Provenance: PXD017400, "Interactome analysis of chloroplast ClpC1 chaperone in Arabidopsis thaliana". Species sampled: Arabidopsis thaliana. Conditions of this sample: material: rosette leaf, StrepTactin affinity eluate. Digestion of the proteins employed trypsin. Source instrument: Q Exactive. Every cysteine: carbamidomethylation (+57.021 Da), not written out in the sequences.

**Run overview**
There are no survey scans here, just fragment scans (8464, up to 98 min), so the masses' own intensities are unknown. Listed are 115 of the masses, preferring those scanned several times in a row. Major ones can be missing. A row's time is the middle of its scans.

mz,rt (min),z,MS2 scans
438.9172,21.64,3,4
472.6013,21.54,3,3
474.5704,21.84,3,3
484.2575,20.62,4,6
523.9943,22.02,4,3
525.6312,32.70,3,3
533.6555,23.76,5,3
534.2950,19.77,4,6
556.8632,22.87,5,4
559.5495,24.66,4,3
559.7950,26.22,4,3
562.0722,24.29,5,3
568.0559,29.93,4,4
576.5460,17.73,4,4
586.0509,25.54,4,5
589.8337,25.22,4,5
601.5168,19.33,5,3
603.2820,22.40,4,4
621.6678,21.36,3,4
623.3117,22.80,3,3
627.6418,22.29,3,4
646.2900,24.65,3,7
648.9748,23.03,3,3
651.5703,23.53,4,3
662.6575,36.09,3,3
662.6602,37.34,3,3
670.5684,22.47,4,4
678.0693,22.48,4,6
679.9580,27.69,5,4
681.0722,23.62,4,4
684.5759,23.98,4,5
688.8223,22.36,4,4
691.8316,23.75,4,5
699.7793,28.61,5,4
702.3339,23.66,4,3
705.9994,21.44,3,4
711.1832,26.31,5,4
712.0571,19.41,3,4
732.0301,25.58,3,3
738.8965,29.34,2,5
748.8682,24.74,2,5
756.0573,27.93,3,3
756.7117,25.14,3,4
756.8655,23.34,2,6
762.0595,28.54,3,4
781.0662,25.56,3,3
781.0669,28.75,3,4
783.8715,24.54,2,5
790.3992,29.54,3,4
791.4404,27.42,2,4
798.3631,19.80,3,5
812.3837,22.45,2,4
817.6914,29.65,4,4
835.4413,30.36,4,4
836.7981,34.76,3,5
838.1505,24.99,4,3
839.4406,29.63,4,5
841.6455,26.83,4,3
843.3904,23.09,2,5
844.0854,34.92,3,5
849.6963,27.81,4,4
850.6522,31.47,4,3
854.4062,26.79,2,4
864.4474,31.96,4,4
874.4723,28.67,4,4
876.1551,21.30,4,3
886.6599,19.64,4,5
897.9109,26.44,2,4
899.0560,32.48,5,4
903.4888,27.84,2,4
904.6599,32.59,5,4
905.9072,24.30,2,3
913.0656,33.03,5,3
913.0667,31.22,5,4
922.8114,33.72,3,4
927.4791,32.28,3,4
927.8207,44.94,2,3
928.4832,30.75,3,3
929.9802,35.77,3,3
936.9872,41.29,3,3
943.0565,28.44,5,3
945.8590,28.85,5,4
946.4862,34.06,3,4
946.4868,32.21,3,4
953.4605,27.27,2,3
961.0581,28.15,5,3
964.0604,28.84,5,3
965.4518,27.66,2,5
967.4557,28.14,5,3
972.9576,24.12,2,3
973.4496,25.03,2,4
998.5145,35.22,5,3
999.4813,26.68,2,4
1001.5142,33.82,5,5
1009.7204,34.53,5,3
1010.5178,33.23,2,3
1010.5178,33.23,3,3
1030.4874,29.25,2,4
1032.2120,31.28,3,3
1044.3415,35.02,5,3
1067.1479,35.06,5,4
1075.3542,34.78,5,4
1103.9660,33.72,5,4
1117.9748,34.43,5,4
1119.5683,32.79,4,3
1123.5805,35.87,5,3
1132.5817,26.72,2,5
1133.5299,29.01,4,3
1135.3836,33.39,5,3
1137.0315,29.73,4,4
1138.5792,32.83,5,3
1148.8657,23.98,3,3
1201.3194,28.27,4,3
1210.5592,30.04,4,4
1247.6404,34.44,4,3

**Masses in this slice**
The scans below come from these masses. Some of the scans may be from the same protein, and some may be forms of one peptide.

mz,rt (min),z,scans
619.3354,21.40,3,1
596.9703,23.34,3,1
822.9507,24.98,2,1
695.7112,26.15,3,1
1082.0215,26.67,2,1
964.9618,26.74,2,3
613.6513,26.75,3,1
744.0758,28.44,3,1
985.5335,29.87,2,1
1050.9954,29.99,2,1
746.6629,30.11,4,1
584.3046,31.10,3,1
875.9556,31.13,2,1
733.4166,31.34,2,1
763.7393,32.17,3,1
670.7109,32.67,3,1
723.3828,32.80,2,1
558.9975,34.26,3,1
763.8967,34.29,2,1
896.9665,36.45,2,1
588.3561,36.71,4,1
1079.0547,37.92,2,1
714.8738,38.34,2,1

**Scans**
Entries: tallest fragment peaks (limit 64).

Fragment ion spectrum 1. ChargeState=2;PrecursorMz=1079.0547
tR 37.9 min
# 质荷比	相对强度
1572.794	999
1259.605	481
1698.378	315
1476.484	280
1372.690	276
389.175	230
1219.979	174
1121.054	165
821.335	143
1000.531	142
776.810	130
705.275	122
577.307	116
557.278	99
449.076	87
Top hit: TPSWISLLGSDIFYPSFAR
P(correct): 0.90
Not ruled out: none close
From: Proteasome activator subunit 4 (PA200, F4JC97)
Assigned peaks: 577.307 y5, 1000.531 y8, 1259.605 y11, 1372.690 y12, 1572.794 y14

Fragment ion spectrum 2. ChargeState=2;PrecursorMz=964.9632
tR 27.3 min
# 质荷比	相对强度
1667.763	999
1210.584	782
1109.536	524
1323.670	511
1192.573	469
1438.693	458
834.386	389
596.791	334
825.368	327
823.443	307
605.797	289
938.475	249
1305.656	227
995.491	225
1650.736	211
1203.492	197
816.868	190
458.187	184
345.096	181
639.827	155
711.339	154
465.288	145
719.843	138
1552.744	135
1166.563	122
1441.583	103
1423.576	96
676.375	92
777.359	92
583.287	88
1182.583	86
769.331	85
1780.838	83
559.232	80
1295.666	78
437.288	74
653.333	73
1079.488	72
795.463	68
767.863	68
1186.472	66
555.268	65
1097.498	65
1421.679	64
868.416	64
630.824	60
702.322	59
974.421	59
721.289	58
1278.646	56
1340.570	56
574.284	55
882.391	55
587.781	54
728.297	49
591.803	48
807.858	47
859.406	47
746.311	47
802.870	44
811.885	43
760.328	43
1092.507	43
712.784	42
Top hit: no reliable match

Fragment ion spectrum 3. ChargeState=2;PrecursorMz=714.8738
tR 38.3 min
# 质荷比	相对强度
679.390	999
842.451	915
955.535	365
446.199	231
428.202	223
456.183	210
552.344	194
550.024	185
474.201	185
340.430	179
Top hit: (pyro)-QQSFLYPLFFR
P(correct): 0.90
Not ruled out: none close
From: Maturase K (matK, P56784)
Assigned peaks: 679.390 y5, 842.451 y6, 955.535 y7, 474.201 b4, 456.183 b4-H2O

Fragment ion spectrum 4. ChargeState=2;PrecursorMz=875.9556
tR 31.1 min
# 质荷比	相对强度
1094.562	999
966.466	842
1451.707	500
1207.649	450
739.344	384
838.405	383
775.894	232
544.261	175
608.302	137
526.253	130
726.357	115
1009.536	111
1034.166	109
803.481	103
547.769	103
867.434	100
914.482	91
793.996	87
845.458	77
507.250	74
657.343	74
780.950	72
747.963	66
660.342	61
Top hit: SIVDEIKQVMTASSSR
P(correct): 0.99
Not ruled out: none close
From: Emb2734 (AXX17_At5g19740, A0A178UQ41)
Assigned peaks: 507.250 y5, 608.302 y6, 739.344 y7, 838.405 y8, 966.466 y9, 1094.562 y10, 1207.649 y11, 1451.707 y13, 726.357 y13(2+), 775.894 y14(2+), 544.261 b5, 657.343 b6, 660.342 y12-NH3(2+), 526.253 b5-H2O, 867.434 p-NH3(2+)

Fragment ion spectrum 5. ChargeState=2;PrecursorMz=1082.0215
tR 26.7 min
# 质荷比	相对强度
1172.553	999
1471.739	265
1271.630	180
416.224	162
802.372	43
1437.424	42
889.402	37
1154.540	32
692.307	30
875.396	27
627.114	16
Top hit: FMEANVSLVPSVSPSSDPSGR
P(correct): 0.90
Not ruled out: none close
From: UV-B-induced protein At3g17800, chloroplastic (At3g17800, Q9LVJ0)
Assigned peaks: 416.224 y4, 802.372 y8, 889.402 y9, 1172.553 y12, 1271.630 y13, 1471.739 y15, 692.307 b6, 1154.540 y12-H2O, 875.396 b8-NH3

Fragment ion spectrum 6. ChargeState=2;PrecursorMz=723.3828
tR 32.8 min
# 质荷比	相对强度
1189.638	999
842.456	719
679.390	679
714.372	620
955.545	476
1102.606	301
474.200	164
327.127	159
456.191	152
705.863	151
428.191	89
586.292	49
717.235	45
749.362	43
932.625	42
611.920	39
Relative to scan 3, this peptide measures about 17.02 Da heavier. Recurring here: that scan's y5, y6 and y7.
Top hit: QQSFLYPLFFR
P(correct): 0.99
Not ruled out: none close
From: Maturase K (matK, P56784)
Assigned peaks: 679.390 y5, 842.456 y6, 955.545 y7, 1102.606 y8, 1189.638 y9, 327.127 b3-NH3, 474.200 b4-NH3, 586.292 b5-H2O, 749.362 b6-H2O, 714.372 p-H2O(2+)

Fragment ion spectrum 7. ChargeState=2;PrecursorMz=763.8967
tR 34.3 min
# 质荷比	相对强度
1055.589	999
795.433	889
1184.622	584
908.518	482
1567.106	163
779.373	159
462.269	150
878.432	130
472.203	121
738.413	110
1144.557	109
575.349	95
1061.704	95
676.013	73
Top hit: DNLEFLGYLSSLR
P(correct): 0.99
Not ruled out: none close
From: Maturase K (matK, P56784)
Assigned peaks: 462.269 y4, 575.349 y5, 738.413 y6, 795.433 y7, 908.518 y8, 1055.589 y9, 1184.622 y10, 472.203 b4

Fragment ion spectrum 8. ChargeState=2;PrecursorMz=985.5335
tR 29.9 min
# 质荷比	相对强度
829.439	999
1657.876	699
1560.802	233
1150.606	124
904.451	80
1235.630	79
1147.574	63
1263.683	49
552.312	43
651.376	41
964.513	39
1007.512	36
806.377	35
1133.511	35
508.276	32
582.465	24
Top hit: ALQPPEALSVQNAVEYLK
P(correct): 0.90
Not ruled out: none close
From: DExH-box ATP-dependent RNA helicase DExH3 (At1g48650, F4HYJ7)
Assigned peaks: 552.312 y4, 651.376 y5, 964.513 y8, 1150.606 y10, 1263.683 y11, 1560.802 y14, 1657.876 y15, 829.439 y15(2+), 508.276 internal PPEAL

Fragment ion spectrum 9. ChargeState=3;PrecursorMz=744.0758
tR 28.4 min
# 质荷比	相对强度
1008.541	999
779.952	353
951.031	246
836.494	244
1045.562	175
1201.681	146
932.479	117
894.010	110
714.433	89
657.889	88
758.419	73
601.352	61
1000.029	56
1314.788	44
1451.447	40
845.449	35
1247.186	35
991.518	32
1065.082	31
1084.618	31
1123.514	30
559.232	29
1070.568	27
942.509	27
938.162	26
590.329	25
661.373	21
Top hit: no confident match

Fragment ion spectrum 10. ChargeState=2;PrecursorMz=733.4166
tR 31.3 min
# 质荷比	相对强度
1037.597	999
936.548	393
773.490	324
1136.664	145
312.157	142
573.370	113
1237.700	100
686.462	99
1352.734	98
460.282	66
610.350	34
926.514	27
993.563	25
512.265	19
Top hit: LDTVTYSLLALTR
P(correct): 0.99
Not ruled out: none close
From: Transportin MOS14 (MOS14, Q8GUL2)
Assigned peaks: 460.282 y4, 573.370 y5, 686.462 y6, 773.490 y7, 936.548 y8, 1037.597 y9, 1136.664 y10, 1237.700 y11, 1352.734 y12, 610.350 y11-H2O(2+), 312.157 b3-H2O, 512.265 b5-H2O

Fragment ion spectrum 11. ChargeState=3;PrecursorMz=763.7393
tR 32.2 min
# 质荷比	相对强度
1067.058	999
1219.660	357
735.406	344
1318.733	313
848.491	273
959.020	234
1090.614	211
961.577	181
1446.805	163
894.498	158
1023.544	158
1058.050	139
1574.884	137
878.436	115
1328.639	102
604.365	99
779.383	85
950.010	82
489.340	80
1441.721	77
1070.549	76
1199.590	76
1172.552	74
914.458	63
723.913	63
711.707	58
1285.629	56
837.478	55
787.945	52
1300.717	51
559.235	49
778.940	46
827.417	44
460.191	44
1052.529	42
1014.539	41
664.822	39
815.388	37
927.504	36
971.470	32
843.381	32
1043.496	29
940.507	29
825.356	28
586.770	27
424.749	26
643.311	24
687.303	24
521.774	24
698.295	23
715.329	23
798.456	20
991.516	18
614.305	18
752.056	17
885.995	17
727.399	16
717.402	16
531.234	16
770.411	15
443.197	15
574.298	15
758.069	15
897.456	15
Top hit: GVSEENVQKVEELIMDTLKK
P(correct): 0.99
Not ruled out: none close
From: Presequence protease 1, chloroplastic/mitochondrial (PREP1, Q9LJL3)
Assigned peaks: 489.340 y4, 604.365 y5, 735.406 y6, 848.491 y7, 424.749 y7(2+), 961.577 y8, 1090.614 y9, 1219.660 y10, 1318.733 y11, 723.913 y12(2+), 1574.884 y13, 787.945 y13(2+), 837.478 y14(2+), 894.498 y15(2+), 959.020 y16(2+), 1023.544 y17(2+), 1067.058 y18(2+), 711.707 y18(3+), 715.329 b7, 843.381 b8, 971.470 b9, 1070.549 b10, 1199.590 b11, 1328.639 b12, 664.822 b12(2+), 1441.721 b13, 717.402 y6-H2O, 1300.717 y11-H2O, 778.940 y13-H2O(2+), 885.995 y15-NH3(2+), 950.010 y16-H2O(2+), 1014.539 y17-H2O(2+), 1058.050 y18-H2O(2+), 698.295 b7-NH3, 1052.529 b10-H2O, 815.388 a8, 758.069 p-NH3(3+)

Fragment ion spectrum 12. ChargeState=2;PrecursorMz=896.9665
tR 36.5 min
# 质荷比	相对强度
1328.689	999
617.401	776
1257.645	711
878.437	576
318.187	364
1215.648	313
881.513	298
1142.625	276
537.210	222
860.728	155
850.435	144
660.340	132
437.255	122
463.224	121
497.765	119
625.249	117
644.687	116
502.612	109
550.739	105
Top hit: FGLFADNFTYPFLLK
P(correct): 0.90
Not ruled out: none close
From: Pentatricopeptide repeat-containing protein At3g29230 (PCMP-E27, Q9LS72)
Assigned peaks: 617.401 y5, 881.513 y7, 1142.625 y9, 1257.645 y10, 1328.689 y11

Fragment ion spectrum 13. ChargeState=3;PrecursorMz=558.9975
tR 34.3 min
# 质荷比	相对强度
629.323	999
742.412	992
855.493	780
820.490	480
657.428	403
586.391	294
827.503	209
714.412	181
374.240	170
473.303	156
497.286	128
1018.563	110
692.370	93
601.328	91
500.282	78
Top hit: RTLEEILYALVVQK
P(correct): 0.99
Not ruled out: none close
From: UV-B-induced protein At3g17800, chloroplastic (At3g17800, Q9LVJ0)
Assigned peaks: 374.240 y3, 473.303 y4, 586.391 y5, 657.428 y6, 820.490 y7, 500.282 b4, 629.323 b5, 742.412 b6, 855.493 b7, 1018.563 b8, 601.328 a5, 714.412 a6, 827.503 a7

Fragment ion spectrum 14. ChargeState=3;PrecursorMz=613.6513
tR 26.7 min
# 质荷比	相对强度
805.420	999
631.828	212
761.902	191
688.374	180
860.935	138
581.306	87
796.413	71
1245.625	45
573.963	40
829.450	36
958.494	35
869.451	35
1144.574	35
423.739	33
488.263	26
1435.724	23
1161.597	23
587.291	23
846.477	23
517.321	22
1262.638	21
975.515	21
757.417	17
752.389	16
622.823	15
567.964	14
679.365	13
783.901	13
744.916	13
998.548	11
Top hit: TQSFLTWESLESVRR
P(correct): 0.99
Not ruled out: none close
From: Isocitrate dehydrogenase [NAD] catalytic subunit 5, mitochondrial (IDH5, Q945K7)
Assigned peaks: 517.321 y4, 846.477 y7, 423.739 y7(2+), 975.515 y8, 488.263 y8(2+), 1161.597 y9, 581.306 y9(2+), 1262.638 y10, 631.828 y10(2+), 688.374 y11(2+), 761.902 y12(2+), 805.420 y13(2+), 869.451 y14(2+), 829.450 y7-NH3, 958.494 y8-NH3, 1144.574 y9-NH3, 1245.625 y10-NH3, 622.823 y10-H2O(2+), 679.365 y11-H2O(2+), 796.413 y13-H2O(2+), 860.935 y14-NH3(2+)

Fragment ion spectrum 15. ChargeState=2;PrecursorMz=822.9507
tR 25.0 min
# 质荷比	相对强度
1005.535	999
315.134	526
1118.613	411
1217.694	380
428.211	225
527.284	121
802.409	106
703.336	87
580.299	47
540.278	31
Top hit: NEAIVIPTQVNYVGK
P(correct): 0.90
Not ruled out: none close
From: Presequence protease 1, chloroplastic/mitochondrial (PREP1, Q9LJL3) (or a close relative)
Assigned peaks: 580.299 y5, 1005.535 y9, 1118.613 y10, 1217.694 y11, 315.134 b3, 428.211 b4, 527.284 b5, 540.278 internal PTQVN, 703.336 internal PTQVNY

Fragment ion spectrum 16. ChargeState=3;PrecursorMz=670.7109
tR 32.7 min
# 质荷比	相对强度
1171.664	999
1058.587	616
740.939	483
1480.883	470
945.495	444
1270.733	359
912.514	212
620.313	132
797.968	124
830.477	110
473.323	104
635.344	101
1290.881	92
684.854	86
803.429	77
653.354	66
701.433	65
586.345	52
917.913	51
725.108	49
Top hit: SVGTANPLVLIDEIDKLGR
P(correct): 0.99
Not ruled out: none close
From: Lon protease homolog 1, mitochondrial (LON1, P93655)
Assigned peaks: 473.323 y4, 701.433 y6, 830.477 y7, 945.495 y8, 1058.587 y9, 1171.664 y10, 586.345 y10(2+), 1270.733 y11, 1480.883 y13, 740.939 y13(2+), 797.968 y14(2+), 912.514 y17(2+)

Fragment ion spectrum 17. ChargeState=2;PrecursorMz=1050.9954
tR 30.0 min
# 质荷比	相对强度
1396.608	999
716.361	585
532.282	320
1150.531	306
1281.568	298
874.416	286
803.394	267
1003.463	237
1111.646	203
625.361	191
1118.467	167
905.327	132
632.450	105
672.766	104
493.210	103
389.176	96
Top hit: VLSEYLDMFEASPSPNSSK
P(correct): 0.90
Not ruled out: none close
From: Presequence protease 1, chloroplastic/mitochondrial (PREP1, Q9LJL3)
Assigned peaks: 532.282 y5, 716.361 y7, 803.394 y8, 874.416 y9, 1003.463 y10, 1150.531 y11, 1281.568 y12, 1396.608 y13

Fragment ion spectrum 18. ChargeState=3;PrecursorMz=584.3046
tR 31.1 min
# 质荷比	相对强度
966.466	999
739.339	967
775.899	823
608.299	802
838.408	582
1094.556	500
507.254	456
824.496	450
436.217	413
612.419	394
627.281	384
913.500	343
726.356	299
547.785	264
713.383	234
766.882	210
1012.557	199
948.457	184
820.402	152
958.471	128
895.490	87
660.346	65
Same neutral mass as scan 4, in a different charge state and at about the same time. The peaks in common include scan 4's y5, y6, y7, y8, y9, y10, y13(2+) and y14(2+).
Top hit: SIVDEIKQVMTASSSR
P(correct): 0.99
Not ruled out: none close
From: Emb2734 (AXX17_At5g19740, A0A178UQ41)
Assigned peaks: 436.217 y4, 507.254 y5, 608.299 y6, 739.339 y7, 838.408 y8, 966.466 y9, 1094.556 y10, 547.785 y10(2+), 726.356 y13(2+), 775.899 y14(2+), 913.500 b8, 1012.557 b9, 820.402 y8-H2O, 948.457 y9-H2O, 660.346 y12-NH3(2+), 766.882 y14-H2O(2+), 895.490 b8-H2O

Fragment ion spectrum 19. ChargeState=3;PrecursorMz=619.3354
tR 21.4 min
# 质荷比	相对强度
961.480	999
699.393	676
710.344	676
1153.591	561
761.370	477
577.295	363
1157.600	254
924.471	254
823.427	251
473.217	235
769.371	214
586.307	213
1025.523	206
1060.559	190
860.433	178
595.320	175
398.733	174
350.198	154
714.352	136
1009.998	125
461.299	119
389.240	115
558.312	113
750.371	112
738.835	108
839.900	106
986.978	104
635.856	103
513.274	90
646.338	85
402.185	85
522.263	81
Top hit: THPHLLPVTVDEQLEK
P(correct): 0.99
Not ruled out: none close
From: hypothetical protein (AT9943_LOCUS2717, A0A7G2E0N1)
Assigned peaks: 389.240 y3, 646.338 y5, 761.370 y6, 860.433 y7, 961.480 y8, 1060.559 y9, 1157.600 y10, 635.856 y11(2+), 473.217 b4, 586.307 b5, 699.393 b6, 350.198 b6(2+), 398.733 b7(2+), 522.263 y9-NH3(2+), 558.312 a5

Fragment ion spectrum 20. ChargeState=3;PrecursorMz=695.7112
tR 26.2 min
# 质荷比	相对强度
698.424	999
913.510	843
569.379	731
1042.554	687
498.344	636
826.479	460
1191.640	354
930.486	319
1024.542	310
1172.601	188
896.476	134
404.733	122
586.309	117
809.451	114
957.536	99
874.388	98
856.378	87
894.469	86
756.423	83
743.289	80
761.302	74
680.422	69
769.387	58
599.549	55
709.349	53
Top hit: SKLQELGSSLESQEAPLLR
P(correct): 0.99
Not ruled out: none close
From: Brefeldin A-inhibited guanine nucleotide-exchange protein 3 (BIG3, Q9LPC5)
Assigned peaks: 498.344 y4, 569.379 y5, 698.424 y6, 826.479 y7, 913.510 y8, 1042.554 y9, 586.309 b5, 756.423 b7, 930.486 b9, 1172.601 b11, 680.422 y6-H2O, 809.451 y7-NH3, 404.733 y7-H2O(2+), 896.476 y8-NH3, 1024.542 y9-H2O

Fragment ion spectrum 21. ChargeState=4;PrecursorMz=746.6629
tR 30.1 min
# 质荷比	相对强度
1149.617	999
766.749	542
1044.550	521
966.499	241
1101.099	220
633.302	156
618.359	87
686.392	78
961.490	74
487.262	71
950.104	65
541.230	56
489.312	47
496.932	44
Top hit: SPFIQIPLGVTEDRLIGSVDVEESVKR
P(correct): 0.90
Not ruled out: none close
From: Magnesium-chelatase subunit ChlD, chloroplastic (CHLD, Q9SJE1)
Assigned peaks: 489.312 y4, 618.359 y5, 961.490 y8, 966.499 y17(2+), 1044.550 y19(2+), 1101.099 y20(2+), 1149.617 y21(2+), 766.749 y21(3+), 686.392 b6

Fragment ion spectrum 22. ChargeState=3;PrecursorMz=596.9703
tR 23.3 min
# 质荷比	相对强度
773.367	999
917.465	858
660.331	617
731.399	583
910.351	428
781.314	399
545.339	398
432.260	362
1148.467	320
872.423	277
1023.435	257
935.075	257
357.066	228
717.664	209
Top hit: KDAESELVGEADLSVAR
P(correct): 0.90
Not ruled out: none close
From: E3 ubiquitin-protein ligase UPL1 (UPL1, Q8GY23)
Assigned peaks: 432.260 y4, 545.339 y5, 731.399 y7, 917.465 y9, 773.367 b7, 872.423 b8

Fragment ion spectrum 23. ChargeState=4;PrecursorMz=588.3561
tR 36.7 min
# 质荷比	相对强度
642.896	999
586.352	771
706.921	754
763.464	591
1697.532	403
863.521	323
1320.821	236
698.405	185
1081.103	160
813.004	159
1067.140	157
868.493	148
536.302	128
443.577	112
Top hit: ELTPAITVLQLFLSSPRPVLR
P(correct): 0.90
Not ruled out: none close
From: Coatomer subunit gamma (At4g34450, Q0WW26)
Assigned peaks: 586.352 y10(2+), 642.896 y11(2+), 706.921 y12(2+), 763.464 y13(2+), 813.004 y14(2+), 863.521 y15(2+), 698.405 y12-NH3(2+)

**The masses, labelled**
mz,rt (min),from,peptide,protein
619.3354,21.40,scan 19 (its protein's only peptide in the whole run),THPHLLPVTVDEQLEK,hypothetical protein (A0A7G2E0N1) (rests on one peptide)
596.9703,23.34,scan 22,KDAESELVGEADLSVAR,UPL1
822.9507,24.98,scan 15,NEAIVIPTQVNYVGK,PREP1 (or a close relative)
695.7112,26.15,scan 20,SKLQELGSSLESQEAPLLR,BIG3
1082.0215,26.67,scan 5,FMEANVSLVPSVSPSSDPSGR,At3g17800
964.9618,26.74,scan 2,unknown,-
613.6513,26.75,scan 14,TQSFLTWESLESVRR,IDH5
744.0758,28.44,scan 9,unknown,-
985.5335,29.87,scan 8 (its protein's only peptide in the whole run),ALQPPEALSVQNAVEYLK,At1g48650 (rests on one peptide)
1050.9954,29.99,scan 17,VLSEYLDMFEASPSPNSSK,PREP1
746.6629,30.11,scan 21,SPFIQIPLGVTEDRLIGSVDVEESVKR,CHLD
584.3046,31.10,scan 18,SIVDEIKQVMTASSSR,Emb2734 (A0A178UQ41)
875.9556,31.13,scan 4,SIVDEIKQVMTASSSR,Emb2734 (A0A178UQ41)
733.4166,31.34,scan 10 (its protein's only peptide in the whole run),LDTVTYSLLALTR,MOS14 (rests on one peptide)
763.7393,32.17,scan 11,GVSEENVQKVEELIMDTLKK,PREP1
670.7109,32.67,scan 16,SVGTANPLVLIDEIDKLGR,LON1
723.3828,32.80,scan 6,QQSFLYPLFFR,matK
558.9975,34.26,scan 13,RTLEEILYALVVQK,At3g17800
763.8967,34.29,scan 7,DNLEFLGYLSSLR,matK
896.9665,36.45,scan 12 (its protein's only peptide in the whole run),FGLFADNFTYPFLLK,PCMP-E27 (rests on one peptide)
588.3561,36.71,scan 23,ELTPAITVLQLFLSSPRPVLR,At4g34450
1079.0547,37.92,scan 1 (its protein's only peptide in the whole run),TPSWISLLGSDIFYPSFAR,PA200 (rests on one peptide)
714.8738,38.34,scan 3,(pyro)-QQSFLYPLFFR,matK

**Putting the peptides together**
- Scans 3, 6 and 7: 2 peptides of Maturase K (matK, P56784). These scans cover residues 15-25 and 325-337 of its 504 residues.
- Scans 5 and 13: 2 peptides of UV-B-induced protein At3g17800, chloroplastic (At3g17800, Q9LVJ0). These scans cover residues 164-198 of its 421 residues.
- Scans 11, 15 and 17: 3 peptides of Presequence protease 1, chloroplastic/mitochondrial (PREP1, Q9LJL3). These scans cover residues 336-354, 452-471 and 887-901 of its 1080 residues. 1 of the peptides could also come from a close relative.